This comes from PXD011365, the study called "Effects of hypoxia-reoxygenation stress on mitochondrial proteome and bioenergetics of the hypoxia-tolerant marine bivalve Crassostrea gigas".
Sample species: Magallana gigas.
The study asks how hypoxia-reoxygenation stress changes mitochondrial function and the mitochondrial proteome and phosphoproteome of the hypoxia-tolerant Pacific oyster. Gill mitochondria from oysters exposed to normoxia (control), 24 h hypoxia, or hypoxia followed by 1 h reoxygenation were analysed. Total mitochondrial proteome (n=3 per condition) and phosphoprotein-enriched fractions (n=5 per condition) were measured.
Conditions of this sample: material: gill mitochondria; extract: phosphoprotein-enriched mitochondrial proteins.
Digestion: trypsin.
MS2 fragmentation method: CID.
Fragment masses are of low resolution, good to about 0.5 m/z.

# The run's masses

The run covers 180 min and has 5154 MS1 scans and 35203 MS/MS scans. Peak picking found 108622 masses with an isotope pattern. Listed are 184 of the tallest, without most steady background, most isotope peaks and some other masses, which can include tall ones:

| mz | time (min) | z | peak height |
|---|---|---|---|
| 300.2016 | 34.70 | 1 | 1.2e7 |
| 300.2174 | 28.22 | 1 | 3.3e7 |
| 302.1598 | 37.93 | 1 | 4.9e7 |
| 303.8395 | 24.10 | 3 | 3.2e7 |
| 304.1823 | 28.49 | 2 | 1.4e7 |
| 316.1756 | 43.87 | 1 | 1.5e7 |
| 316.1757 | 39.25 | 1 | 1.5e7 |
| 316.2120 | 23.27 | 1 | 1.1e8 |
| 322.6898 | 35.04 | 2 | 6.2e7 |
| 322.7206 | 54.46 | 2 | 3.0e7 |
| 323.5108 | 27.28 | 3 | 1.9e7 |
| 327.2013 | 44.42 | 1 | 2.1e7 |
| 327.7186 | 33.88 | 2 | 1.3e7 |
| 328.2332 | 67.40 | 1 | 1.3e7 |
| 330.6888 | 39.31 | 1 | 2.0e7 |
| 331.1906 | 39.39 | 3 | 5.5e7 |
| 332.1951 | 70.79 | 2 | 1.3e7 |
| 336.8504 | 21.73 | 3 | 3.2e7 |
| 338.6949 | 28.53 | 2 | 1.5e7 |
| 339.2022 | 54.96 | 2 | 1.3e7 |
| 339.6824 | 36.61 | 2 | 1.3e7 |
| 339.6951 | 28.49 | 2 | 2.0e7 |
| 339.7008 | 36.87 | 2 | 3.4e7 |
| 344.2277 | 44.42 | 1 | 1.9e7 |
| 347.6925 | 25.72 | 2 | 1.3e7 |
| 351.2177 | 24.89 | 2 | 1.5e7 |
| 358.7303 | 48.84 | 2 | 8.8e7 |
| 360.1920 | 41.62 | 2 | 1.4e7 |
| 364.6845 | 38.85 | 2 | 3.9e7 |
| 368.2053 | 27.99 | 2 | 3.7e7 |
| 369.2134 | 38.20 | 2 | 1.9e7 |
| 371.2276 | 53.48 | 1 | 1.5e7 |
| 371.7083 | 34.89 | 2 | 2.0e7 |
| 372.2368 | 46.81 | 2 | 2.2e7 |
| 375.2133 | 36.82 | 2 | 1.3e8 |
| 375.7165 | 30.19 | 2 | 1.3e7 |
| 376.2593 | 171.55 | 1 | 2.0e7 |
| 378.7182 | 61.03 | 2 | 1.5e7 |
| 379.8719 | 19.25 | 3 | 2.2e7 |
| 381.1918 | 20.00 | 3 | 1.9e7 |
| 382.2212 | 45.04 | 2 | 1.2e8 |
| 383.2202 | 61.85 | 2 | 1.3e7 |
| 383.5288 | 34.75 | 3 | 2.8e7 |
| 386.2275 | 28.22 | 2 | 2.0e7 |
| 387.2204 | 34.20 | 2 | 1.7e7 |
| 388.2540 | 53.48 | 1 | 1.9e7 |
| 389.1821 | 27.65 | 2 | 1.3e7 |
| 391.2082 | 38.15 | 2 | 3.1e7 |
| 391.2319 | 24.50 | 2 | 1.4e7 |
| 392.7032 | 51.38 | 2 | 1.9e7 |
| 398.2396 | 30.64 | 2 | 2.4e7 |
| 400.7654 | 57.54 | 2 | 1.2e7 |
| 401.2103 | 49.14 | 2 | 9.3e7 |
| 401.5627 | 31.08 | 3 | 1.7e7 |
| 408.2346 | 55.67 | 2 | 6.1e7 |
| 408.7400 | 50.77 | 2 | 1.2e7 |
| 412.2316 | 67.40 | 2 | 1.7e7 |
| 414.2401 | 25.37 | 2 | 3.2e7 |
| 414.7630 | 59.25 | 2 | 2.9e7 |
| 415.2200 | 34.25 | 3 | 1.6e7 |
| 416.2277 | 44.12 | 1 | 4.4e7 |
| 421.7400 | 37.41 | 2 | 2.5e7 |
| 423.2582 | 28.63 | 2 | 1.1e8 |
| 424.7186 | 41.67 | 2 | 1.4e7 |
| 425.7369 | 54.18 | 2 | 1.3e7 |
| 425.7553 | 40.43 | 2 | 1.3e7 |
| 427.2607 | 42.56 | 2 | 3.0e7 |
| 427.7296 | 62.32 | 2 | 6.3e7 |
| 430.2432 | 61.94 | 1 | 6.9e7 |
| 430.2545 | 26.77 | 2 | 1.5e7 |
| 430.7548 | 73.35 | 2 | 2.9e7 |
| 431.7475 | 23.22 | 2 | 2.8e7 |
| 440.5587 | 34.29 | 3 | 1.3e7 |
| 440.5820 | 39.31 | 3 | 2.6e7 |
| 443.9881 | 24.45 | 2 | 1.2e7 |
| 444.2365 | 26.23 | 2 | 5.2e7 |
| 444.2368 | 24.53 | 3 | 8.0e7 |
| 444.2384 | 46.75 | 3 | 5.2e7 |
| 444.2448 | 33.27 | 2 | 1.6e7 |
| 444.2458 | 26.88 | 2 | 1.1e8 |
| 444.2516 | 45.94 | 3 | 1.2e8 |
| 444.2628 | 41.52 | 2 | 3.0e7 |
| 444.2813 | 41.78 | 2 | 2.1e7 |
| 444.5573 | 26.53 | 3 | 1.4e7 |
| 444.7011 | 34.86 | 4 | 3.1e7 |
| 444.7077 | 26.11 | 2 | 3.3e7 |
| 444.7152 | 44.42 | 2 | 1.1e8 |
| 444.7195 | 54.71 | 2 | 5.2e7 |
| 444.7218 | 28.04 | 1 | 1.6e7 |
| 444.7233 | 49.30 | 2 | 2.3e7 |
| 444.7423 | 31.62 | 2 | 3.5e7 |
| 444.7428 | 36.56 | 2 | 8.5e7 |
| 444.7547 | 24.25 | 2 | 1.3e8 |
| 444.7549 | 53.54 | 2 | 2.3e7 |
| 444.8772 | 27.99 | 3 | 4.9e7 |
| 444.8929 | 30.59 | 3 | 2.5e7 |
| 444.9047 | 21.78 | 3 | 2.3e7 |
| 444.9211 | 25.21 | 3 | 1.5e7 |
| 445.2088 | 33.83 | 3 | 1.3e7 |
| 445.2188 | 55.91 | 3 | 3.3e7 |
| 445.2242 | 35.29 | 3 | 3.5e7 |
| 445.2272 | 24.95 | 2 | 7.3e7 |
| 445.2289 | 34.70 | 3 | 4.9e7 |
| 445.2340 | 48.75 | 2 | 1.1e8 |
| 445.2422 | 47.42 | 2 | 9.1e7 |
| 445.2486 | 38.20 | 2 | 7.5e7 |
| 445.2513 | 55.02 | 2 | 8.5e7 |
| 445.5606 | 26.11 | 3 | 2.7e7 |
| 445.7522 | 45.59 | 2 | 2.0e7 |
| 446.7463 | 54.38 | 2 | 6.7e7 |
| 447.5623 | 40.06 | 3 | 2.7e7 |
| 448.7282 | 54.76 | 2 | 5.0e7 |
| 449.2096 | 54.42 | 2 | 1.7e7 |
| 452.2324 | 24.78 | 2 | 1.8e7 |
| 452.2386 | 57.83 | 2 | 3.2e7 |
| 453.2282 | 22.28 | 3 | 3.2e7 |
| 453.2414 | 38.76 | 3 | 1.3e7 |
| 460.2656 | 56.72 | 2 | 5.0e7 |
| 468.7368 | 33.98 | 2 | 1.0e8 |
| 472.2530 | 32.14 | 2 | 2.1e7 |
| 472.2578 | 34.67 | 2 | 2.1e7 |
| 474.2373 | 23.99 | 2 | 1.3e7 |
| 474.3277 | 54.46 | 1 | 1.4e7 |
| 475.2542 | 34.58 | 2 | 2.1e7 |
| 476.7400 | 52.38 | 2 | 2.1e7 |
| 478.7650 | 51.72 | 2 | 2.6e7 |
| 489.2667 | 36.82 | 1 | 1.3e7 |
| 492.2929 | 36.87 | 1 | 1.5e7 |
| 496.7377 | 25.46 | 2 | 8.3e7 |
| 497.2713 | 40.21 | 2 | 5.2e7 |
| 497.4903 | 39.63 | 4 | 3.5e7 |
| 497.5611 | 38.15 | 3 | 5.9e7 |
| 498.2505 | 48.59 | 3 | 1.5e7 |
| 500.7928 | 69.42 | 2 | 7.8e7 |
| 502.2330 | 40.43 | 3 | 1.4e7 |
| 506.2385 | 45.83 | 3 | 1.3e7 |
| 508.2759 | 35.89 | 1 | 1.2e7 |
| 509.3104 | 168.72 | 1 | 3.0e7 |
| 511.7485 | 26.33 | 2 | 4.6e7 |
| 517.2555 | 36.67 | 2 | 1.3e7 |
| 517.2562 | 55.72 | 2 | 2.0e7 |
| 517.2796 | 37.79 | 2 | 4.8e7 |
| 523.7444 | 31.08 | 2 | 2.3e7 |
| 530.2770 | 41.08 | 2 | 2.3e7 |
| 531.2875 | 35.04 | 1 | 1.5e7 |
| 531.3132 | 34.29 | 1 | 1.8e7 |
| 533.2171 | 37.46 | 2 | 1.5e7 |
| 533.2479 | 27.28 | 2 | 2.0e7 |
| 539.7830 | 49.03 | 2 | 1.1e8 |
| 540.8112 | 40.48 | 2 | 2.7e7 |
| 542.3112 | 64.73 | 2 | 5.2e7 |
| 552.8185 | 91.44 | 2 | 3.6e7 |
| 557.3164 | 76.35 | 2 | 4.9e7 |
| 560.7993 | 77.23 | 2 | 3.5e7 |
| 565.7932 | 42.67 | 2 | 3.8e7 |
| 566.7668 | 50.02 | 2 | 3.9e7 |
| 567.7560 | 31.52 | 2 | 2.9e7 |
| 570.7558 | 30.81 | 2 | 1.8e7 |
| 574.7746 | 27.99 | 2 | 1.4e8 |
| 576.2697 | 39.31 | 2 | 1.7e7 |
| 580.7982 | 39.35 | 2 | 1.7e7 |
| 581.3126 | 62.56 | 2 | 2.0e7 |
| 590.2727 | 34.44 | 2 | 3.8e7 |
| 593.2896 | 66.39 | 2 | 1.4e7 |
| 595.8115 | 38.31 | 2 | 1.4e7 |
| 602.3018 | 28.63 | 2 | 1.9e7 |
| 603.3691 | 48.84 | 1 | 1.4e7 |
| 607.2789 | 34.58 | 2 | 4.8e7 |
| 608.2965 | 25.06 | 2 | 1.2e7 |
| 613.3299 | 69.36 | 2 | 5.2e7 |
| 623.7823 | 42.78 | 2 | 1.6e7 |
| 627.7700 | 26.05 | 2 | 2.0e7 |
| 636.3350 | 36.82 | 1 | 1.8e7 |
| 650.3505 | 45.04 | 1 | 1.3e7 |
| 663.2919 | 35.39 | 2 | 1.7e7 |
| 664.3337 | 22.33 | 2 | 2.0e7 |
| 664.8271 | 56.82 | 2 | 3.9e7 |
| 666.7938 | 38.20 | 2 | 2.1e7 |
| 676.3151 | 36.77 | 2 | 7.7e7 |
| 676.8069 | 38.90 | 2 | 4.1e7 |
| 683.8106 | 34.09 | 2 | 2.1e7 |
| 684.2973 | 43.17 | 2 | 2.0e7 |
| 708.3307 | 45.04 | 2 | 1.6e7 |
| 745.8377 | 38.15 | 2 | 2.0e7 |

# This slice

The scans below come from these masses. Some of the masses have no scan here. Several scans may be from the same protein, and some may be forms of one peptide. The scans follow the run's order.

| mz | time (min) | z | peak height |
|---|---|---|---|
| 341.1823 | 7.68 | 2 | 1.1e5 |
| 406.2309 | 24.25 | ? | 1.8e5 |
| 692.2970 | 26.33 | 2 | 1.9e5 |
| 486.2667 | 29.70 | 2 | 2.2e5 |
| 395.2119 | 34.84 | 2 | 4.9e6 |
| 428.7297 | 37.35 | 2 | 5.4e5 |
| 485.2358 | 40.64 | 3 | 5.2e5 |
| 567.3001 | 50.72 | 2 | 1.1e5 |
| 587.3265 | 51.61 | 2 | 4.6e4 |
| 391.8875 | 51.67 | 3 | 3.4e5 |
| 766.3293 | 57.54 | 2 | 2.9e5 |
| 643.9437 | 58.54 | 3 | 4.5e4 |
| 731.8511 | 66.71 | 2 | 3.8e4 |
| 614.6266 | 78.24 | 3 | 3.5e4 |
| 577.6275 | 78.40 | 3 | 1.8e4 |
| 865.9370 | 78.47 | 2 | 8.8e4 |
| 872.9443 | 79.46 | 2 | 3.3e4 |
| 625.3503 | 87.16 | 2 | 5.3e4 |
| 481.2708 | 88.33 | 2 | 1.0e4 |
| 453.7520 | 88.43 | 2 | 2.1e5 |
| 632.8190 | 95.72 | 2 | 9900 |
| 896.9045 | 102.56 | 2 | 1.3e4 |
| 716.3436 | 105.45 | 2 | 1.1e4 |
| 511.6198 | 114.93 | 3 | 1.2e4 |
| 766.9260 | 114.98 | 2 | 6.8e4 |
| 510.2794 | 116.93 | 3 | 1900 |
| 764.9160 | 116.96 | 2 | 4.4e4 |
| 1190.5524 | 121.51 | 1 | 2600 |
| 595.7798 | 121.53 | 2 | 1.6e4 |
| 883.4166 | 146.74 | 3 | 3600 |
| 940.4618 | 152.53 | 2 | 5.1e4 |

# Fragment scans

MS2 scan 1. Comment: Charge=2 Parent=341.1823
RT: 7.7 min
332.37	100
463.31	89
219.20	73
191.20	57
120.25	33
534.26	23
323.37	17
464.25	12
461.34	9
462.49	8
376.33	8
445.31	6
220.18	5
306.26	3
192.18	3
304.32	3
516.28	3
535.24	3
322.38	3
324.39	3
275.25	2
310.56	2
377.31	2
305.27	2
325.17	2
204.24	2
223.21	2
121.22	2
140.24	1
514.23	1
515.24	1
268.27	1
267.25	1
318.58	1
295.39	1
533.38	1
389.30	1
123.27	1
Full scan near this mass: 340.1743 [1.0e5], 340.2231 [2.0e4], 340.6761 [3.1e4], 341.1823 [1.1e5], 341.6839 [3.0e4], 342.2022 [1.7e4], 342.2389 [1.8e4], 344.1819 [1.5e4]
Peak annotations: 332.37 [prec-H2O^2], 463.31 [y5], 219.20 [b2], 191.20 [a2], 120.25 [imm F], 464.25 [y5 iso1], 376.33 [y4], 445.31 [y5-H2O], 306.26 [b3], 275.25 [y3], 377.31 [y4 iso1]
Possible peptides:
1. AFSTAGK 98%
From: Cell division protein kinase 9 (CGI_10019854, K1QZM7, Magallana gigas)

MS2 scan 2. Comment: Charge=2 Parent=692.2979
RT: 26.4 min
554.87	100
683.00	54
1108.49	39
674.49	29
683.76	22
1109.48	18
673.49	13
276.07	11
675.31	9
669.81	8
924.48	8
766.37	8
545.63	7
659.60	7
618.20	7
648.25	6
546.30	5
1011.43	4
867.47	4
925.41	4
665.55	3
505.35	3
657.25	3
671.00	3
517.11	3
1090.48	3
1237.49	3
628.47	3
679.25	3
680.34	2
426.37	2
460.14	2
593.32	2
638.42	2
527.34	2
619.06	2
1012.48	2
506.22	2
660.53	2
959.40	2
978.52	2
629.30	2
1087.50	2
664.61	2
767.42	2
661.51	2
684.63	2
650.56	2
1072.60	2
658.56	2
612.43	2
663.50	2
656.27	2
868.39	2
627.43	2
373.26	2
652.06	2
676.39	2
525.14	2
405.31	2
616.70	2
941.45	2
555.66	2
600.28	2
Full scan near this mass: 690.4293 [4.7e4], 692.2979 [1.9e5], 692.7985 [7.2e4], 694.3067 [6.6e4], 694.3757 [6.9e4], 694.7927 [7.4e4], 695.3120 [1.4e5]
Peak annotations: 554.87 [y11^2], 683.00 [prec-H2O^2], 1108.49 [y11], 1109.48 [y11 iso1], 276.07 [b2], 924.48 [y9], 766.37 [y7], 618.20 [b6], 1011.43 [y10], 867.47 [y8], 925.41 [y9 iso1], 505.35 [y5], 517.11 [b5], 1090.48 [y11-H2O], 1237.49 [b12], 679.25 [y6], 460.14 [b4], 619.06 [b6 iso1], 1012.48 [y10 iso1], 767.42 [y7 iso1], 868.39 [y8 iso1]
Possible peptides:
1. C(cam)DPSGTSC(pam)STGIK 90%
From: ATP-dependent 6-phosphofructokinase (A0A8W8NW87, Magallana gigas)

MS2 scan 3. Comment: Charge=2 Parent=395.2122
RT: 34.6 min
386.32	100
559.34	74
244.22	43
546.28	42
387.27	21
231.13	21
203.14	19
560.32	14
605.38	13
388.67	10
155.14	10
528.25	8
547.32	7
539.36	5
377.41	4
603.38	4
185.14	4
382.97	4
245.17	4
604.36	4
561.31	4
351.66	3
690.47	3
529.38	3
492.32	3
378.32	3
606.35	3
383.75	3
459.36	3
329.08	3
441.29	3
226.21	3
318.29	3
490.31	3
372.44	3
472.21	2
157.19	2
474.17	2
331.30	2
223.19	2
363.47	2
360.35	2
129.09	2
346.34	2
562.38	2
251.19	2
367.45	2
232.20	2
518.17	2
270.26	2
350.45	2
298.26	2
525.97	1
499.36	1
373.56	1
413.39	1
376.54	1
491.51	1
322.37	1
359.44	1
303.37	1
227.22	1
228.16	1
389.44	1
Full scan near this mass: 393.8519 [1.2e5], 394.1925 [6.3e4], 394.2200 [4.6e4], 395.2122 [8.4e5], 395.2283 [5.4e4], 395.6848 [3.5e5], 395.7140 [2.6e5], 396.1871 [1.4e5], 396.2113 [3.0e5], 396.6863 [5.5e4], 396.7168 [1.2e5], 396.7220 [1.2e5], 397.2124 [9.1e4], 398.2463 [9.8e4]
Peak annotations: 386.32 [prec-H2O^2], 559.34 [y5], 244.22 [y2], 546.28 [b5], 231.13 [b2], 203.14 [a2], 560.32 [y5 iso1], 528.25 [b5-H2O], 547.32 [b5 iso1], 690.47 [y6], 529.38 [b5-H2O iso1], 226.21 [y2-H2O], 318.29 [b3], 472.21 [y4]
Possible peptides:
1. VMSIDPK 95%
From: Uncharacterized protein (CGI_10012933, K1S6T2, Magallana gigas)

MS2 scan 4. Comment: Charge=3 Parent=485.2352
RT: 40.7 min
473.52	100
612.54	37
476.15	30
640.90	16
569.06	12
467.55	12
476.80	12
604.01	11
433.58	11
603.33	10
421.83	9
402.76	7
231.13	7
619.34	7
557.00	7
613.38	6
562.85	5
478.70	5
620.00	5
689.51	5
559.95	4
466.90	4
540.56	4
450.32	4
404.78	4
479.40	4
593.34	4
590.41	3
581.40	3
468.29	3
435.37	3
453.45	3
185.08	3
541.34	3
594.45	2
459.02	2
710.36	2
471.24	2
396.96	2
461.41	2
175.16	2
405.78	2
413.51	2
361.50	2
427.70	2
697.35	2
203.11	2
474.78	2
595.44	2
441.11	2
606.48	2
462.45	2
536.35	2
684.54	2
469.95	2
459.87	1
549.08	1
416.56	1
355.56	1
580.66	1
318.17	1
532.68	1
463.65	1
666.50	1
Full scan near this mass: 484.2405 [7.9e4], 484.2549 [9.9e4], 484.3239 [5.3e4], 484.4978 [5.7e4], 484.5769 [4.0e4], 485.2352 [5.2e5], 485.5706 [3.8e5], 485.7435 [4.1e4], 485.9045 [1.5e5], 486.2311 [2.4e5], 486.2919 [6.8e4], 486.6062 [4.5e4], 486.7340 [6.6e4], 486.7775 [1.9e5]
Peak annotations: 612.54 [y11^2], 476.15 [b5], 569.06 [y10^2], 603.33 [y11-H2O^2], 231.13 [b2], 593.34 [y5], 435.37 [y3], 175.16 [y1]
Possible peptides:
1. DDSGTKEQGTFIR 99%
From: DBH-like monooxygenase protein 2-like protein (CGI_10006998, K1QE34, Magallana gigas)

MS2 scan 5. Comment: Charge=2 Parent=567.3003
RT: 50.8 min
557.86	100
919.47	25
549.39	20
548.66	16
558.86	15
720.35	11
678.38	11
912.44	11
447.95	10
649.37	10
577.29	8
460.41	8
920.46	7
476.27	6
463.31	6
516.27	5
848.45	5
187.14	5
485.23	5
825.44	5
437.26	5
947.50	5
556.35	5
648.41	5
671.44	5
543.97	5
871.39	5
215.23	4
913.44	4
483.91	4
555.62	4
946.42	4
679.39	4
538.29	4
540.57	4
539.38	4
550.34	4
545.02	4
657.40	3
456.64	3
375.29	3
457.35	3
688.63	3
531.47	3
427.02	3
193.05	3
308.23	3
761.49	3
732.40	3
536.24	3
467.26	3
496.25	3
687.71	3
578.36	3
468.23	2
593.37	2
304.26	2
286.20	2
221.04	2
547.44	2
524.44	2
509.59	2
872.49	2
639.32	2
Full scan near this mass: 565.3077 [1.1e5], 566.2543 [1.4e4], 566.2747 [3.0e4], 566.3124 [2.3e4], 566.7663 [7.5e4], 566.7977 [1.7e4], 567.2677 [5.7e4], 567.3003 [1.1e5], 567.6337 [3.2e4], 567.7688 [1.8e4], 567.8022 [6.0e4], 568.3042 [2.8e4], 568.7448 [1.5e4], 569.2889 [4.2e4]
Peak annotations: 557.86 [prec-H2O^2], 919.47 [y8], 720.35 [y6], 649.37 [y5], 460.41 [y8^2], 920.46 [y8 iso1], 463.31 [y4], 848.45 [y7], 187.14 [a2], 485.23 [b5], 671.44 [b6], 215.23 [b2], 467.26 [b5-H2O], 286.20 [b3]
Possible peptides:
1. TIAQAWTQSK 99%
From: Calcyclin-binding protein (CGI_10011554, K1Q337, Magallana gigas)

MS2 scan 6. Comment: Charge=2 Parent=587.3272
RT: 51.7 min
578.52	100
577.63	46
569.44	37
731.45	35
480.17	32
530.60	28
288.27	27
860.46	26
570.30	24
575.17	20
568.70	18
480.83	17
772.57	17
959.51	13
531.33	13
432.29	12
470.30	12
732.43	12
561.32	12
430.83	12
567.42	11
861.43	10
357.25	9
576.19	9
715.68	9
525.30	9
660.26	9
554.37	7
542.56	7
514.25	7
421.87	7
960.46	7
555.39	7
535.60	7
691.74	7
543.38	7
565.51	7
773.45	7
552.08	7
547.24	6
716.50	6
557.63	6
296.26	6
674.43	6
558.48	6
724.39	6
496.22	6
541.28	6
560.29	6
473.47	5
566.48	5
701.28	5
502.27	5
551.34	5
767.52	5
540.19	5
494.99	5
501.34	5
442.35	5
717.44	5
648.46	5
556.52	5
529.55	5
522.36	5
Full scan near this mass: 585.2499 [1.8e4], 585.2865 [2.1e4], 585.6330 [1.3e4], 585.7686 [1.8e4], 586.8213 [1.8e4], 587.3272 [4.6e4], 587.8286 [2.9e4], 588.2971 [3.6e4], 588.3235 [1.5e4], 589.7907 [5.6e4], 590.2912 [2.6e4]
Peak annotations: 578.52 [prec-H2O^2], 731.45 [y6], 480.17 [y8^2], 860.46 [y7], 959.51 [y8], 432.29 [y3], 732.43 [y6 iso1], 561.32 [y4], 430.83 [y7^2], 861.43 [y7 iso1], 357.25 [y6-H2O^2], 960.46 [y8 iso1], 296.26 [b3-H2O], 674.43 [y5], 724.39 [b7-H2O]
Possible peptides:
1. LTVEGLEKER 99%
From: Microtubule-associated protein RP/EB family member 3 (CGI_10003169, K1QJL6, Magallana gigas)

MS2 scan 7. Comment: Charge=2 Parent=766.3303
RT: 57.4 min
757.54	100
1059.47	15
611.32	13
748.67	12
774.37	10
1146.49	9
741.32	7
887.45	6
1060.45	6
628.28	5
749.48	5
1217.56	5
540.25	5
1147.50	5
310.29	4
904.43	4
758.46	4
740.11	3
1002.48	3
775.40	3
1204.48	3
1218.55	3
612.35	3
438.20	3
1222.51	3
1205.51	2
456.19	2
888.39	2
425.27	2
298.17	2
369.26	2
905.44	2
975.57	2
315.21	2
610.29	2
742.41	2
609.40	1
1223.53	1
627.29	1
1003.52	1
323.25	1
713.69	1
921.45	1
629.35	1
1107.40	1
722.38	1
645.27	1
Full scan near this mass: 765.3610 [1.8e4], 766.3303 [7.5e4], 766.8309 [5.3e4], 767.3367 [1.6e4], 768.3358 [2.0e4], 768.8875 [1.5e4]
Peak annotations: 757.54 [prec-H2O^2], 1059.47 [y9], 611.32 [y5], 774.37 [y6], 1146.49 [y10], 741.32 [b8-NH3], 887.45 [y7], 1060.45 [y9 iso1], 628.28 [b7-NH3], 1217.56 [y11], 540.25 [y4], 1147.50 [y10 iso1], 310.29 [y2], 904.43 [b9-NH3], 1002.48 [y8], 775.40 [y6 iso1], 1204.48 [b12-H2O], 1218.55 [y11 iso1], 612.35 [y5 iso1], 1222.51 [b12], 456.19 [b5-NH3], 888.39 [y7 iso1], 425.27 [y3], 298.17 [b3-NH3], 905.44 [b9-NH3 iso1], 315.21 [b3], 742.41 [b8-NH3 iso1], 1223.53 [b12 iso1], 627.29 [b7-H2O], 1003.52 [y8 iso1], 921.45 [b9], 629.35 [b7-NH3 iso1], 645.27 [b7]
Possible peptides:
1. QGEASGDLYADDYK 99%
From: Neutral alpha-glucosidase AB (CGI_10028648, K1RB91, Magallana gigas)

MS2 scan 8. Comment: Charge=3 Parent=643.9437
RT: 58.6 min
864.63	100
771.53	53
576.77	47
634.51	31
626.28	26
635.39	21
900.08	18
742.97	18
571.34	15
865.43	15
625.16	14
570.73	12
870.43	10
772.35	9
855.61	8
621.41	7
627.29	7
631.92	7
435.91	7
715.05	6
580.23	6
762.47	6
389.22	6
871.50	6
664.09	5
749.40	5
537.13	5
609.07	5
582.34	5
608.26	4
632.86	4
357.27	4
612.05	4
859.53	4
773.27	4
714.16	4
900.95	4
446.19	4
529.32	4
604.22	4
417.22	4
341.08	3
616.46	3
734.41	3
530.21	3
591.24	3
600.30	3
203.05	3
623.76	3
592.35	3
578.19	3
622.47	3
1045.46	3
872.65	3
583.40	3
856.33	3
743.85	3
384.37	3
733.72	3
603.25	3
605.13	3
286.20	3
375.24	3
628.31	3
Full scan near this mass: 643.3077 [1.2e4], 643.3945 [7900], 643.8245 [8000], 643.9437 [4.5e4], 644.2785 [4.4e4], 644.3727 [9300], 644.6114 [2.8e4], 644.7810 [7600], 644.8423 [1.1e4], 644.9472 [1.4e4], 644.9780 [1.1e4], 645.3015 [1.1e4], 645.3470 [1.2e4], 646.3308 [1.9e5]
Peak annotations: 864.63 [y16^2 or y8], 771.53 [y15^2], 576.77 [y16^3], 900.08 [y17^2], 742.97 [y14^2], 570.73 [y16-H2O^3], 389.22 [b3], 446.19 [b4], 604.22 [b6], 203.05 [b2]
Possible peptides:
1. MAWGGTYNANDGSASYHK 99%
From: DBH-like monooxygenase protein 2-like protein (CGI_10006998, K1QE34, Magallana gigas)

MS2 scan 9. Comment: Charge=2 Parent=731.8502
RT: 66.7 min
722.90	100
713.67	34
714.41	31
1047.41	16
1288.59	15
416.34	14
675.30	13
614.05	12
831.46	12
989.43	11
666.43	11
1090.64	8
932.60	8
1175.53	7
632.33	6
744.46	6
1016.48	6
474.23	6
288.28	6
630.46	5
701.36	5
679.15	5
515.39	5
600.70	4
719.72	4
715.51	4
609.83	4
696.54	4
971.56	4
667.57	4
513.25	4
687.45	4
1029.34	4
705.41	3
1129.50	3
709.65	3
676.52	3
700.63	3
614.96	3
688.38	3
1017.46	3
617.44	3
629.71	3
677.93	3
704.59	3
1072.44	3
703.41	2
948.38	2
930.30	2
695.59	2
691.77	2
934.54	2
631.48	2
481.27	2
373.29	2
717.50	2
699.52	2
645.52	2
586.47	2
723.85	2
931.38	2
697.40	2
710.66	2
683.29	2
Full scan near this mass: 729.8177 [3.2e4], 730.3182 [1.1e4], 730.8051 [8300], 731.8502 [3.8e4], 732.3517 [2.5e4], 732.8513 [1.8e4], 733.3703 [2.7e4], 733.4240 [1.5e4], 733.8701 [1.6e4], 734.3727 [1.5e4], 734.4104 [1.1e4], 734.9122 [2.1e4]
Peak annotations: 722.90 [prec-H2O^2], 1047.41 [b10], 1288.59 [b12], 416.34 [y3], 675.30 [y12^2], 831.46 [y7], 989.43 [y9], 666.43 [y12-H2O^2], 1090.64 [y10], 932.60 [y8], 1175.53 [b11], 632.33 [b6], 744.46 [y6], 474.23 [b4], 288.28 [y2], 630.46 [y5], 701.36 [b7-H2O], 515.39 [y4], 609.83 [y11^2], 971.56 [y9-H2O], 513.25 [b5-H2O], 948.38 [b9], 631.48 [y5 iso1], 373.29 [b3]
Possible peptides:
1. (ac)-AMQTGTSNDVQLR 99%
From: ATP-dependent 6-phosphofructokinase (A0A8W8NW87, Magallana gigas)

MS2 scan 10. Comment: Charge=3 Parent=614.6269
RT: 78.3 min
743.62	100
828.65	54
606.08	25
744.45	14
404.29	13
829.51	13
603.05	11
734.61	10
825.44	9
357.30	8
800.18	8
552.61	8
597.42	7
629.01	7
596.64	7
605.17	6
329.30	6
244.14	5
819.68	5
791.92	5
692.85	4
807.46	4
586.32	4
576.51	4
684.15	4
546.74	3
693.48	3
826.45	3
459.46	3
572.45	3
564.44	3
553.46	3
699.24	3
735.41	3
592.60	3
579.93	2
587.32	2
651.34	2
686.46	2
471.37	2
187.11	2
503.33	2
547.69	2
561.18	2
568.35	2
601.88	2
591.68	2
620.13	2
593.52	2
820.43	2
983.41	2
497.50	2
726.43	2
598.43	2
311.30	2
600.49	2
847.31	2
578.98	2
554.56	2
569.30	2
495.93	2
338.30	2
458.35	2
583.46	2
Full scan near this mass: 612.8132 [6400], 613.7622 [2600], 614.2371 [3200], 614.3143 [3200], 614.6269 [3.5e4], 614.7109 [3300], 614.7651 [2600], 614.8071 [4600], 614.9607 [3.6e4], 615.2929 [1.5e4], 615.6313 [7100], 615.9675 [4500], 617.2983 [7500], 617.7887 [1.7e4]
Peak annotations: 743.62 [y12^2], 828.65 [y14^2], 734.61 [y12-H2O^2 or b13-NH3^2], 357.30 [b4], 800.18 [y13^2], 244.14 [b3], 692.85 [y11^2], 572.45 [b10^2], 564.44 [y9^2], 686.46 [b12^2], 471.37 [y4], 187.11 [b2]
Possible peptides:
1. DAGITQEHQYIDLHTT 99%
From: Uncharacterized protein (A0A8W8K383, Magallana gigas)

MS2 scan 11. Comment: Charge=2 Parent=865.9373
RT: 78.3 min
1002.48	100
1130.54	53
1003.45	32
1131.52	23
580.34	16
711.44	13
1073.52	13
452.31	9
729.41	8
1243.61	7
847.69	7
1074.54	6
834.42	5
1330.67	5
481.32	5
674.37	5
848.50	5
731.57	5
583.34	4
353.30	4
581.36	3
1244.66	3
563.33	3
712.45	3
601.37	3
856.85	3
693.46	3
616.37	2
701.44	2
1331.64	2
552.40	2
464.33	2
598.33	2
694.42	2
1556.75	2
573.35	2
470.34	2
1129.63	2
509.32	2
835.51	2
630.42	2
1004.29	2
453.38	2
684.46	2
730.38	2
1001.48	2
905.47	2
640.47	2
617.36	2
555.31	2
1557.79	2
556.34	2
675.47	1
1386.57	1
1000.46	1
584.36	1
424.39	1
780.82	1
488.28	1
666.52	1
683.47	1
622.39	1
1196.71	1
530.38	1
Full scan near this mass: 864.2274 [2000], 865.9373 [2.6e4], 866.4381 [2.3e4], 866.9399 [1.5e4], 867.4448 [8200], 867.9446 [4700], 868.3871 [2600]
Peak annotations: 1002.48 [y10], 1130.54 [y12], 1003.45 [y10 iso1], 1131.52 [y12 iso1], 711.44 [b8-H2O], 1073.52 [y11], 729.41 [b8], 1243.61 [y13], 1074.54 [y11 iso1], 834.42 [y8], 1330.67 [y14], 674.37 [y7], 731.57 [y15^2], 583.34 [b6-H2O], 1244.66 [y13 iso1], 712.45 [b8-H2O iso1], 601.37 [b6], 856.85 [prec-H2O^2], 701.44 [a8], 1331.64 [y14 iso1], 1556.75 [b17], 573.35 [a6], 470.34 [b5-H2O], 835.51 [y8 iso1], 730.38 [b8 iso1], 1557.79 [b17 iso1], 675.47 [y7 iso1], 584.36 [b6-H2O iso1], 488.28 [b5]
Possible peptides:
1. LGVMSIGAPAC(cam)GSNAAVR 99%
From: ATP-dependent 6-phosphofructokinase (A0A8W8NW87, Magallana gigas)

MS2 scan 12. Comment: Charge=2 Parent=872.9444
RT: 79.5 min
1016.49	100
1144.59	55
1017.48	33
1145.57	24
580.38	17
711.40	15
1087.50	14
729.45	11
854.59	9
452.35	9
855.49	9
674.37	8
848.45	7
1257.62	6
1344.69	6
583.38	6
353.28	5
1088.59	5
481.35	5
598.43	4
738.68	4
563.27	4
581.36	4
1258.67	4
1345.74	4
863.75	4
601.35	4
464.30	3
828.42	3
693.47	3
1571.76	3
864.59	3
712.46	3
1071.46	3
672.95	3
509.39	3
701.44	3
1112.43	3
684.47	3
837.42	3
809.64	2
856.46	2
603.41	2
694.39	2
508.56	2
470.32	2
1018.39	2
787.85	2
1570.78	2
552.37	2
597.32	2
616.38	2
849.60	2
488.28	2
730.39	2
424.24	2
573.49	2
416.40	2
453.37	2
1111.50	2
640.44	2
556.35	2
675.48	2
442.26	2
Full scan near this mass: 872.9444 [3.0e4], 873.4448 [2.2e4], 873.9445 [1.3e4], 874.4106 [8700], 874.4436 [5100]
Compared with scan 11, the neutral mass is about 14.01 Da heavier. Shared peaks include that scan's b5, b6, b8 and y7. Shifted by that mass: scan 11's b17 to 1570.78, y8 to 848.45, y10 to 1016.49, y11 to 1087.50, y12 to 1144.59.
Peak annotations: 1016.49 [y10], 1144.59 [y12], 1017.48 [y10 iso1], 1145.57 [y12 iso1], 711.40 [b8-H2O], 1087.50 [y11], 729.45 [b8], 674.37 [y7], 848.45 [y8], 1257.62 [y13], 1344.69 [y14], 583.38 [b6-H2O], 1088.59 [y11 iso1], 1258.67 [y13 iso1], 1345.74 [y14 iso1], 601.35 [b6], 712.46 [b8-H2O iso1], 1071.46 [b11], 672.95 [y14^2], 701.44 [a8], 470.32 [b5-H2O], 787.85 [y16^2], 1570.78 [b17], 849.60 [y8 iso1], 488.28 [b5], 730.39 [b8 iso1], 640.44 [b7-H2O], 675.48 [y7 iso1]
Possible peptides:
1. LGVMSIGAPAC(pam)GSNAAVR 75%
2. something unlisted 25%
From: ATP-dependent 6-phosphofructokinase (A0A8W8NW87, Magallana gigas), if the peptide is right

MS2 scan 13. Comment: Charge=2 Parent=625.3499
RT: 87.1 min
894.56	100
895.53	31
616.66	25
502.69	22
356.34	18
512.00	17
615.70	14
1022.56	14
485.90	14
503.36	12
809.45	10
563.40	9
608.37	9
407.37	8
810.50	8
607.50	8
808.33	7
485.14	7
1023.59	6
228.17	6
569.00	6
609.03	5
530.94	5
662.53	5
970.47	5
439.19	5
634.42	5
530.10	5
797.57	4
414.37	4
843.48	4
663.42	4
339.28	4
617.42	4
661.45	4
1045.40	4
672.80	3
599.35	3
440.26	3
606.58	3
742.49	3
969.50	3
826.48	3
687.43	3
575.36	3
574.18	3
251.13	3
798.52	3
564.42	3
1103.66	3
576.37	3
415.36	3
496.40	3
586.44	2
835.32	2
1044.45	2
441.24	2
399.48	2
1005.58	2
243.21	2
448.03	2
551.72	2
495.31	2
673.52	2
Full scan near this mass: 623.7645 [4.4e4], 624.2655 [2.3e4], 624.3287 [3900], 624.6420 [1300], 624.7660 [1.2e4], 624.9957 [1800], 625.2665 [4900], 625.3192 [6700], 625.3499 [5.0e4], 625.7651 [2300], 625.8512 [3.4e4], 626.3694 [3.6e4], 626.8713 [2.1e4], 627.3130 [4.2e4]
Peak annotations: 894.56 [y8], 895.53 [y8 iso1], 616.66 [prec-H2O^2], 356.34 [b3], 512.00 [y9^2], 1022.56 [y9], 563.40 [y5], 407.37 [y3], 1023.59 [y9 iso1], 228.17 [b2], 634.42 [y6], 797.57 [y7], 843.48 [b8], 339.28 [b3-NH3], 599.35 [b5-NH3], 826.48 [b8-NH3], 687.43 [b6], 798.52 [y7 iso1], 564.42 [y5 iso1], 1103.66 [b10], 1005.58 [y9-NH3], 243.21 [y2-NH3]
Possible peptides:
1. LNQPYAGVFLK 99%
From: Lon protease homolog, mitochondrial (CGI_10025364, K1REJ2, Magallana gigas)

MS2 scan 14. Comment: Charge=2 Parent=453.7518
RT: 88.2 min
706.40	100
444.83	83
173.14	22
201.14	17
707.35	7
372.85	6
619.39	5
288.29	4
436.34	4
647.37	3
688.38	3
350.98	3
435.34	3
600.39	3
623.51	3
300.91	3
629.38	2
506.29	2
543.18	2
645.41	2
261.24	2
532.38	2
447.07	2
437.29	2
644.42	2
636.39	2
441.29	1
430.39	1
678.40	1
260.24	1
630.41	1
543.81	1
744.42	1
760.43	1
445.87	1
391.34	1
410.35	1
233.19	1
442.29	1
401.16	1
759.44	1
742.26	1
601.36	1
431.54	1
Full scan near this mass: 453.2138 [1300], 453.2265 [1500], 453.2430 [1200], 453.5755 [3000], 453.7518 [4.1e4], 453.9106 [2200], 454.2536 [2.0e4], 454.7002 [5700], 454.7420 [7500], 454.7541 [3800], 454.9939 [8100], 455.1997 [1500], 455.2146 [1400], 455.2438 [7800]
Peak annotations: 706.40 [y6], 444.83 [prec-H2O^2], 173.14 [a2], 201.14 [b2], 707.35 [y6 iso1], 619.39 [y5], 288.29 [b3], 688.38 [y6-H2O], 629.38 [b6], 506.29 [y4]
Possible peptides:
1. SLSLDLMK 99%
From: DBH-like monooxygenase protein 2-like protein (CGI_10006998, K1QE34, Magallana gigas)

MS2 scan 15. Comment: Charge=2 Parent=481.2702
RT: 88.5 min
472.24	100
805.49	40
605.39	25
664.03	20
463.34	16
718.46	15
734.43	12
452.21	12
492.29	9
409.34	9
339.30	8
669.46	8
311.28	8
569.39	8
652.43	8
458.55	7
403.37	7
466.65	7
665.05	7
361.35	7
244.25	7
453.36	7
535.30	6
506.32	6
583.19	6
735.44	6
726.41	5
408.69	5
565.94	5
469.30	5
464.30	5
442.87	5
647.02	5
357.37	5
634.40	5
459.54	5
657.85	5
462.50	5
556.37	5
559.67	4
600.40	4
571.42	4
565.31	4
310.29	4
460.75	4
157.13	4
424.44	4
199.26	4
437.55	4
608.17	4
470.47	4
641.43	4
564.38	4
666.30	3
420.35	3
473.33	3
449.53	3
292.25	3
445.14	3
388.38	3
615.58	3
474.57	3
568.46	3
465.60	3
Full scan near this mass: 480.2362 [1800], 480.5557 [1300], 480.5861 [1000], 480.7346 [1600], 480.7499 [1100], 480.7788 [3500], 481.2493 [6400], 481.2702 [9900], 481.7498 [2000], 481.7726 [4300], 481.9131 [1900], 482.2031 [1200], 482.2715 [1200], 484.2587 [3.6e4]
Peak annotations: 472.24 [prec-H2O^2], 805.49 [y7], 605.39 [b6], 718.46 [y6 or b7], 339.30 [y3-H2O], 506.32 [b5], 357.37 [y3], 571.42 [y5], 157.13 [b2]
Possible peptides:
1. GVSFDVLPK 55%
2. something unlisted 45%
From: Multidrug resistance-associated protein 5 (CGI_10027952, K1R7I3, Magallana gigas), if the peptide is right

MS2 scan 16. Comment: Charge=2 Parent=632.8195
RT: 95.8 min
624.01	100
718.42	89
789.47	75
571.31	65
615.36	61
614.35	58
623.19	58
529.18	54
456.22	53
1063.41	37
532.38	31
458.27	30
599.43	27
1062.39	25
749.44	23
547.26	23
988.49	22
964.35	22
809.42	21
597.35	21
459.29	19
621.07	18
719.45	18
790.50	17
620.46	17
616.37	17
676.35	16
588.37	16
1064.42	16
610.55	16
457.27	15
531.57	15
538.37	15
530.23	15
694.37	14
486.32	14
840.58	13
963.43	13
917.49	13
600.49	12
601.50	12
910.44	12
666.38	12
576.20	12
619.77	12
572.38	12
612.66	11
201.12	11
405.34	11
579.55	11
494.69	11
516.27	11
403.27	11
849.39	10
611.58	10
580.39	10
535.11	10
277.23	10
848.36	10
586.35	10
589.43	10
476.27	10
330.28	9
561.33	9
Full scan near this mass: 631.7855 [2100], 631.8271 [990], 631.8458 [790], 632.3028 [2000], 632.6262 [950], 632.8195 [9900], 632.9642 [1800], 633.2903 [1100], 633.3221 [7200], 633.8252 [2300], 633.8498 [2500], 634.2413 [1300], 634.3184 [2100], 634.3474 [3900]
Peak annotations: 624.01 [prec-H2O^2], 718.42 [y6], 789.47 [y7], 571.31 [y5], 529.18 [b5-H2O], 456.22 [y4], 458.27 [b4-H2O], 547.26 [b5], 988.49 [y9], 809.42 [b7], 719.45 [y6 iso1], 790.50 [y7 iso1], 676.35 [b6-H2O], 457.27 [y4 iso1], 694.37 [b6], 917.49 [y8], 666.38 [a6], 572.38 [y5 iso1], 277.23 [b2 or y5-H2O^2], 476.27 [b4]
Possible peptides:
1. EFAQAFDPALR 99%
From: Ubiquitin carboxyl-terminal hydrolase (CGI_10013187, K1PX47, Magallana gigas)

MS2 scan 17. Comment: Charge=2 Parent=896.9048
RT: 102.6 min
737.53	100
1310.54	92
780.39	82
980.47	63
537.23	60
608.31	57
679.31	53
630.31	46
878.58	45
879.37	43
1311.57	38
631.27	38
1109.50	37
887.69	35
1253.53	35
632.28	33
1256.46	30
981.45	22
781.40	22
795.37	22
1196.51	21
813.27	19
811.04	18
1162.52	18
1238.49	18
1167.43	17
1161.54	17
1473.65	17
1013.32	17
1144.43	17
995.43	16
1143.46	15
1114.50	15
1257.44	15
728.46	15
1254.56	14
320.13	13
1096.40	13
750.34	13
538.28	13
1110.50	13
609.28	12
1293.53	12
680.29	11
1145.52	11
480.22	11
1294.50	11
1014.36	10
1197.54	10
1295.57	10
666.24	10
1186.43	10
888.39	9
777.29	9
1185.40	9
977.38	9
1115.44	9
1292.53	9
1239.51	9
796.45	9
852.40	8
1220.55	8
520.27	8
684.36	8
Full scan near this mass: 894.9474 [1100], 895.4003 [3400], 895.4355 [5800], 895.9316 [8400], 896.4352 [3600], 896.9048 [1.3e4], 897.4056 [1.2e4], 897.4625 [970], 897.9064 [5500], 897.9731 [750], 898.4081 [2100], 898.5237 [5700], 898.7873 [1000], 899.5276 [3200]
Peak annotations: 737.53 [y15^2], 1310.54 [y14], 780.39 [y8], 980.47 [y10], 537.23 [y5], 608.31 [y6], 679.31 [y7], 1311.57 [y14 iso1], 1109.50 [y11], 887.69 [prec-H2O^2], 1253.53 [y13], 1256.46 [b13], 981.45 [y10 iso1], 781.40 [y8 iso1], 1196.51 [y12], 813.27 [b8], 811.04 [y16^2], 1238.49 [b13-H2O], 1167.43 [b12-H2O], 1473.65 [y15], 1013.32 [b10], 995.43 [b10-H2O], 1114.50 [b11], 1257.44 [b13 iso1], 728.46 [y15-H2O^2], 1254.56 [y13 iso1], 320.13 [b3], 1096.40 [b11-H2O], 538.28 [y5 iso1], 1110.50 [y11 iso1], 609.28 [y6 iso1], 1293.53 [y14-NH3], 680.29 [y7 iso1], 480.22 [y4], 1294.50 [y14-NH3 iso1], 1014.36 [b10 iso1], 1197.54 [y12 iso1], 666.24 [b7-H2O], 1185.40 [b12], 1115.44 [b11 iso1], 1292.53 [y14-H2O], 1239.51 [b13-H2O iso1], 520.27 [y5-NH3], 684.36 [b7]
Possible peptides:
1. DGFYGGSESLTAAGGFEK 99%
From: DBH-like monooxygenase protein 2-like protein (CGI_10006998, K1QE34, Magallana gigas)

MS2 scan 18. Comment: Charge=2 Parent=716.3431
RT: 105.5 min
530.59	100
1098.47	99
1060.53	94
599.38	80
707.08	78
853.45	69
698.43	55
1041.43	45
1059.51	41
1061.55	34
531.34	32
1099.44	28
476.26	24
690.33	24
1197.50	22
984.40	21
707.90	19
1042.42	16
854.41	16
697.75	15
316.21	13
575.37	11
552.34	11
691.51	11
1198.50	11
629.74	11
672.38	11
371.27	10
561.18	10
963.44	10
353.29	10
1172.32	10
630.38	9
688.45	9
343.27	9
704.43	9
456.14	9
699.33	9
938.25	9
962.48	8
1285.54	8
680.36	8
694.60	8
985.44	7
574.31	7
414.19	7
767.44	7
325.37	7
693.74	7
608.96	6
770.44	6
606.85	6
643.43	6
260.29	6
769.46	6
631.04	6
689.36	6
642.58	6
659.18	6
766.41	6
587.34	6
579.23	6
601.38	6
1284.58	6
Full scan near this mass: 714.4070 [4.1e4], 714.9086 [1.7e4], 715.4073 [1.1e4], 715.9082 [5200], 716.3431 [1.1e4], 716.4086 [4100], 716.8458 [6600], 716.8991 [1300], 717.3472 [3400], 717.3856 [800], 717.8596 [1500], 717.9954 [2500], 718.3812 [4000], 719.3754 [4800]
Peak annotations: 1098.47 [y10], 599.38 [y11^2], 707.08 [prec-H2O^2], 853.45 [y7], 1041.43 [y9], 1099.44 [y10 iso1], 476.26 [y4], 690.33 [y6], 1197.50 [y11], 984.40 [y8], 1042.42 [y9 iso1], 854.41 [y7 iso1], 316.21 [b3-H2O], 575.37 [y5], 691.51 [y6 iso1], 1198.50 [y11 iso1], 672.38 [y6-H2O], 371.27 [y3-H2O], 561.18 [b6-H2O], 1172.32 [b11], 1285.54 [b12], 985.44 [y8 iso1], 260.29 [y2], 579.23 [b6], 1284.58 [y12]
Possible peptides:
1. FSVGGMYDVSEIK 99%
From: Lon protease homolog, mitochondrial (CGI_10025364, K1REJ2, Magallana gigas)

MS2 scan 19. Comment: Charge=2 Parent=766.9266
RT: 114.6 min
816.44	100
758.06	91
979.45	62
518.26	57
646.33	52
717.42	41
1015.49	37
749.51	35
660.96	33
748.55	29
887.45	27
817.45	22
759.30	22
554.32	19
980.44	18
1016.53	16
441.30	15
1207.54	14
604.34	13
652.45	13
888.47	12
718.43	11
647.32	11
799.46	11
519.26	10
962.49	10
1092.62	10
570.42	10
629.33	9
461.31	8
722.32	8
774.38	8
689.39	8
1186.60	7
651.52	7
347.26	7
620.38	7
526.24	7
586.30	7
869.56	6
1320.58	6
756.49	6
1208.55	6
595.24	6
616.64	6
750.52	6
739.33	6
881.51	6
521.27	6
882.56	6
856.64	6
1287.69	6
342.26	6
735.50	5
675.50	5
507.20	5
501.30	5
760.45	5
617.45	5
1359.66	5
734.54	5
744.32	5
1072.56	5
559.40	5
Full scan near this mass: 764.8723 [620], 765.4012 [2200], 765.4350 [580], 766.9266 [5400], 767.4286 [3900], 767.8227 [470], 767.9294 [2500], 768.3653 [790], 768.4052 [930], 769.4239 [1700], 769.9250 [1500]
Peak annotations: 816.44 [y8], 758.06 [prec-H2O^2], 979.45 [y9], 518.26 [y5], 646.33 [y6], 717.42 [b6], 1015.49 [b9], 660.96 [y12^2], 887.45 [b8], 817.45 [y8 iso1], 554.32 [b5], 980.44 [y9 iso1], 1016.53 [b9 iso1], 441.30 [b4], 1207.54 [y11], 604.34 [y11^2], 888.47 [b8 iso1], 718.43 [b6 iso1], 647.32 [y6 iso1], 799.46 [y8-NH3], 519.26 [y5 iso1], 962.49 [y9-NH3], 1092.62 [y10], 629.33 [y6-NH3], 461.31 [y4], 774.38 [b7], 689.39 [a6], 1186.60 [b11], 347.26 [y3], 526.24 [a5], 869.56 [b8-H2O], 1320.58 [y12], 756.49 [b7-H2O], 1208.55 [y11 iso1], 595.24 [y11-H2O^2], 1287.69 [b12], 501.30 [y5-NH3], 1072.56 [b10]
Possible peptides:
1. LVLDLYGLQGNTAR 99%
From: Neutral alpha-glucosidase AB (CGI_10028648, K1RB91, Magallana gigas)

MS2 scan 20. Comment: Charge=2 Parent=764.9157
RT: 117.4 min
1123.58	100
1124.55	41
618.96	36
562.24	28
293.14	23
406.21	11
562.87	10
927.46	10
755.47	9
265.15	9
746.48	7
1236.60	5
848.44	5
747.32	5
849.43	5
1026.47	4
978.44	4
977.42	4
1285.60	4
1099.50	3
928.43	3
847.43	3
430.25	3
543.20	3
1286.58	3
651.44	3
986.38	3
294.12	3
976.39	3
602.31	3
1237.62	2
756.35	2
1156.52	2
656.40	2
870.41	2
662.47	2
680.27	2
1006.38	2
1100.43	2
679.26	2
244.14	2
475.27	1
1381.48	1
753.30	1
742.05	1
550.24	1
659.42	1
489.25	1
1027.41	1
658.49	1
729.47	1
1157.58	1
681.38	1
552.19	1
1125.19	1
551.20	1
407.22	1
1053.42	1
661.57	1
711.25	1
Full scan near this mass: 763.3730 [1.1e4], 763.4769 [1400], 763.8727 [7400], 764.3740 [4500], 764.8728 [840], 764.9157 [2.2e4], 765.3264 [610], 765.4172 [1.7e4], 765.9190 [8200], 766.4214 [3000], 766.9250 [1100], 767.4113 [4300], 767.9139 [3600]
Peak annotations: 1123.58 [y11], 1124.55 [y11 iso1], 618.96 [y12^2], 562.24 [y11^2], 293.14 [b2], 406.21 [b3], 927.46 [y9], 755.47 [y7], 265.15 [a2], 1236.60 [y12], 1026.47 [y10], 1285.60 [b12], 1099.50 [b10], 928.43 [y9 iso1], 430.25 [y4], 543.20 [y5], 1286.58 [b12 iso1], 986.38 [b9], 602.31 [b5], 1237.62 [y12 iso1], 1156.52 [b11], 656.40 [y6], 870.41 [y8], 1100.43 [b10 iso1], 1027.41 [y10 iso1], 1157.58 [b11 iso1], 407.22 [b3 iso1]
Possible peptides:
1. YEIPVGDVLIGEPK 99%
From: Neutral alpha-glucosidase AB (CGI_10028648, K1RB91, Magallana gigas)

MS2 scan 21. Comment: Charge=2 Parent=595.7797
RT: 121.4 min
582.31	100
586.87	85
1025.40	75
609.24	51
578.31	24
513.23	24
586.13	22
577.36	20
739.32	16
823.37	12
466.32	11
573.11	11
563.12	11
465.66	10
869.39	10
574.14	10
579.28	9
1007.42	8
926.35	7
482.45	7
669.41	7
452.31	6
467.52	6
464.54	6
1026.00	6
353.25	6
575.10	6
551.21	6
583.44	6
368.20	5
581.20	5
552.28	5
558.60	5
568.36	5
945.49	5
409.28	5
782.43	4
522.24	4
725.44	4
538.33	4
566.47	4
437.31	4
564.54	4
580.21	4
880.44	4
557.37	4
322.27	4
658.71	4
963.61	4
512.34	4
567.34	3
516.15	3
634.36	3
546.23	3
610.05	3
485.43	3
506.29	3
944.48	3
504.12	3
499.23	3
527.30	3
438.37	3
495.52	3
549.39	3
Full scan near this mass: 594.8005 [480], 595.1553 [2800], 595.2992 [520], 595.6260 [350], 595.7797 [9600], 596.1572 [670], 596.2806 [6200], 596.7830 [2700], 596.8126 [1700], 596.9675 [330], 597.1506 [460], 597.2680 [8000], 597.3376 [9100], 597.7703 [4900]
Peak annotations: 582.31 [y5], 586.87 [prec-H2O^2], 1025.40 [b10], 609.24 [b6], 823.37 [y8], 869.39 [b8], 1007.42 [b10-H2O], 926.35 [b9], 669.41 [y6], 583.44 [y5 iso1], 368.20 [b3], 522.24 [b5], 880.44 [y9], 322.27 [y3], 610.05 [b6 iso1], 504.12 [b5-H2O]
Possible peptides:
1. FYGPGSPYGVF 99%
From: Cytochrome b5 heme-binding domain-containing protein (A0A8W8L5J0, Magallana gigas)

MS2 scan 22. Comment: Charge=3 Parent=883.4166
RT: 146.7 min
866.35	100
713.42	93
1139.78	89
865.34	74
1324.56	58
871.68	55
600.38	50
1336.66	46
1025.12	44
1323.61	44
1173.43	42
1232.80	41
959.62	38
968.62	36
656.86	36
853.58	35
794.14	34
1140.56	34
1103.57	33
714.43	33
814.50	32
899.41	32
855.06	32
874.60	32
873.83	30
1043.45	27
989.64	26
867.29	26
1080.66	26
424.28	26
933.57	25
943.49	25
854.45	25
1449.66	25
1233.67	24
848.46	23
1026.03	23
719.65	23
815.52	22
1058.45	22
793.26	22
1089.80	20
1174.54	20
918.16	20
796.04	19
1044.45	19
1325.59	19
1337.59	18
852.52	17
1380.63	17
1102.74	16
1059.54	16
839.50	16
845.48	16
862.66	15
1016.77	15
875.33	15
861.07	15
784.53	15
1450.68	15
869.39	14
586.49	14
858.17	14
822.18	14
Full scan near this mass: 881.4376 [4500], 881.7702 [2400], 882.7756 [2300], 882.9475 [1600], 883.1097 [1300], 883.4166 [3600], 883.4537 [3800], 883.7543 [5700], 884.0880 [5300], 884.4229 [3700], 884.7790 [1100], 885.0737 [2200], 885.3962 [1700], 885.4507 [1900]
Peak annotations: 713.42 [y6], 1139.78 [y19^2], 600.38 [b11^2], 1336.66 [y11], 1025.12 [y17^2], 1173.43 [y10], 1232.80 [y21^2], 968.62 [b17^2], 656.86 [b12^2], 853.58 [b15^2], 794.14 [y13^2], 714.43 [y6 iso1], 814.50 [y7], 899.41 [b9], 989.64 [y16^2], 943.49 [y8], 1449.66 [y12], 815.52 [y7 iso1], 1058.45 [y9], 1174.54 [y10 iso1], 918.16 [b16^2], 796.04 [b14^2], 1337.59 [y11 iso1], 1059.54 [y9 iso1], 875.33 [y14^2], 784.53 [b8], 1450.68 [y12 iso1], 822.18 [y21^3]
Possible peptides:
1. SPGETQALDYHLYDDETPLSQLR 99%
From: Uncharacterized protein (A0A8W8K383, Magallana gigas)

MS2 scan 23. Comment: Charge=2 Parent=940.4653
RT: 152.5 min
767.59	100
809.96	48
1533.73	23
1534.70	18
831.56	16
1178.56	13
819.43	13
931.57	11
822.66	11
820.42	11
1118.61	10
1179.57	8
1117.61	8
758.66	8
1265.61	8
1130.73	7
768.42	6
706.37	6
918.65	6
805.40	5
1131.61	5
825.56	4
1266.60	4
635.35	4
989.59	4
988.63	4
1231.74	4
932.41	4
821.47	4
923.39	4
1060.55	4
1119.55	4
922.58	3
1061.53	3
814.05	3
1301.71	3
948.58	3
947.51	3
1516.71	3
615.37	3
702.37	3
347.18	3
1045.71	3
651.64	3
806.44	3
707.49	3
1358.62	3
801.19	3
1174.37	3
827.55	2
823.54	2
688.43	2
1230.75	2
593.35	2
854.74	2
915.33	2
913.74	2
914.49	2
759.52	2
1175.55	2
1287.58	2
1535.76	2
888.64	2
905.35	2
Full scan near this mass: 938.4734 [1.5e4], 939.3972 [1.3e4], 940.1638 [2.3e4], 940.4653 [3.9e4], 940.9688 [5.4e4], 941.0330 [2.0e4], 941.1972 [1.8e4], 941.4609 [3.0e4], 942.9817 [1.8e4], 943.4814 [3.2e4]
Peak annotations: 767.59 [y14^2], 1533.73 [y14], 1534.70 [y14 iso1], 831.56 [y15^2], 1178.56 [y10], 931.57 [prec-H2O^2], 822.66 [y15-H2O^2], 1179.57 [y10 iso1], 1265.61 [y11], 706.37 [y6], 805.40 [y7], 1266.60 [y11 iso1], 702.37 [b7], 806.44 [y7 iso1], 707.49 [y6 iso1], 1174.37 [b11], 593.35 [y5], 1175.55 [b11 iso1], 1287.58 [b12]
Possible peptides:
1. SMQPGNSPYIVLMDSLK 98%
From: Neutral alpha-glucosidase AB (CGI_10028648, K1RB91, Magallana gigas)

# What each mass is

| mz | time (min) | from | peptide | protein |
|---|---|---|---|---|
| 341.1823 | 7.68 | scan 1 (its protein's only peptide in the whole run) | AFSTAGK | Cell division protein kinase 9 (K1QZM7) (rests on one peptide) |
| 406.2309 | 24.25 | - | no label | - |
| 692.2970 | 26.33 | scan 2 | C(cam)DPSGTSC(pam)STGIK | ATP-dependent 6-phosphofructokinase (A0A8W8NW87) |
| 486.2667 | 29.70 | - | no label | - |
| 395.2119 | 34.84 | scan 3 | VMSIDPK | Uncharacterized protein (K1S6T2) |
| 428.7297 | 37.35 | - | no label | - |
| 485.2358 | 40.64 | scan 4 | DDSGTKEQGTFIR | DBH-like monooxygenase protein 2-like protein (K1QE34) |
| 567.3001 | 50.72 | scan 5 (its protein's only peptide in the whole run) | TIAQAWTQSK | Calcyclin-binding protein (K1Q337) (rests on one peptide) |
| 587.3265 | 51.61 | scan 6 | LTVEGLEKER | Microtubule-associated protein RP/EB family member 3 (K1QJL6) |
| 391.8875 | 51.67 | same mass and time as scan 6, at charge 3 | LTVEGLEKER | Microtubule-associated protein RP/EB family member 3 (K1QJL6) |
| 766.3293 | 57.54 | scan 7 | QGEASGDLYADDYK | Neutral alpha-glucosidase AB (K1RB91) |
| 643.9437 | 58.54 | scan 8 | MAWGGTYNANDGSASYHK | DBH-like monooxygenase protein 2-like protein (K1QE34) |
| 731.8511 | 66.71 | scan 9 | (ac)-AMQTGTSNDVQLR | ATP-dependent 6-phosphofructokinase (A0A8W8NW87) |
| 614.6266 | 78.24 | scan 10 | DAGITQEHQYIDLHTT | Uncharacterized protein (A0A8W8K383) |
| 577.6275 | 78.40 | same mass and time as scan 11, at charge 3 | LGVMSIGAPAC(cam)GSNAAVR | ATP-dependent 6-phosphofructokinase (A0A8W8NW87) |
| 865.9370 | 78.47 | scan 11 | LGVMSIGAPAC(cam)GSNAAVR | ATP-dependent 6-phosphofructokinase (A0A8W8NW87) |
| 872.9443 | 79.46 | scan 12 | LGVMSIGAPAC(pam)GSNAAVR (uncertain) | ATP-dependent 6-phosphofructokinase (A0A8W8NW87), if the peptide is right |
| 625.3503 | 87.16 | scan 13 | LNQPYAGVFLK | Lon protease homolog, mitochondrial (K1REJ2) |
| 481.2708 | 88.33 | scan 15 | GVSFDVLPK (uncertain) | Multidrug resistance-associated protein 5 (K1R7I3), if the peptide is right |
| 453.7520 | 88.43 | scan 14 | SLSLDLMK | DBH-like monooxygenase protein 2-like protein (K1QE34) |
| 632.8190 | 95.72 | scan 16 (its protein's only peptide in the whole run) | EFAQAFDPALR | Ubiquitin carboxyl-terminal hydrolase (K1PX47) (rests on one peptide) |
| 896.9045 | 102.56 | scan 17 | DGFYGGSESLTAAGGFEK | DBH-like monooxygenase protein 2-like protein (K1QE34) |
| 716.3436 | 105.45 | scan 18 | FSVGGMYDVSEIK | Lon protease homolog, mitochondrial (K1REJ2) |
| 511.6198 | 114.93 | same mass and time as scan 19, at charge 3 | LVLDLYGLQGNTAR | Neutral alpha-glucosidase AB (K1RB91) |
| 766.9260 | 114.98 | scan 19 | LVLDLYGLQGNTAR | Neutral alpha-glucosidase AB (K1RB91) |
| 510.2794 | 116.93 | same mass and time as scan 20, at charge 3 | YEIPVGDVLIGEPK | Neutral alpha-glucosidase AB (K1RB91) |
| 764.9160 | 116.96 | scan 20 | YEIPVGDVLIGEPK | Neutral alpha-glucosidase AB (K1RB91) |
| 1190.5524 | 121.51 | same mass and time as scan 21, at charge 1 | FYGPGSPYGVF | Cytochrome b5 heme-binding domain-containing protein (A0A8W8L5J0) |
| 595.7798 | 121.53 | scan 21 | FYGPGSPYGVF | Cytochrome b5 heme-binding domain-containing protein (A0A8W8L5J0) |
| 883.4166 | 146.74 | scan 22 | SPGETQALDYHLYDDETPLSQLR | Uncharacterized protein (A0A8W8K383) |
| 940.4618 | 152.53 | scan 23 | SMQPGNSPYIVLMDSLK | Neutral alpha-glucosidase AB (K1RB91) |

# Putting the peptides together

- Scans 2, 9 and 11: 3 peptides of ATP-dependent 6-phosphofructokinase (A0A8W8NW87, Magallana gigas). These scans cover residues 2-14 and 434-464 of its 832 residues. Scan 12 may belong here too.
- Scans 4, 8, 14 and 17: 4 peptides of DBH-like monooxygenase protein 2-like protein (CGI_10006998, K1QE34, Magallana gigas). These scans cover residues 243-250, 461-478, 731-748 and 1240-1252 of its 1256 residues.
- Scans 7, 19, 20 and 23: 4 peptides of Neutral alpha-glucosidase AB (CGI_10028648, K1RB91, Magallana gigas). These scans cover residues 43-59, 78-91, 104-117 and 828-841 of its 934 residues.
- Scans 10 and 22: 2 peptides of Uncharacterized protein (A0A8W8K383, Magallana gigas). These scans cover residues 71-93 and 231-246 of its 248 residues.
- Scans 13 and 18: 2 peptides of Lon protease homolog, mitochondrial (CGI_10025364, K1REJ2, Magallana gigas). These scans cover residues 180-190 and 669-681 of its 1076 residues.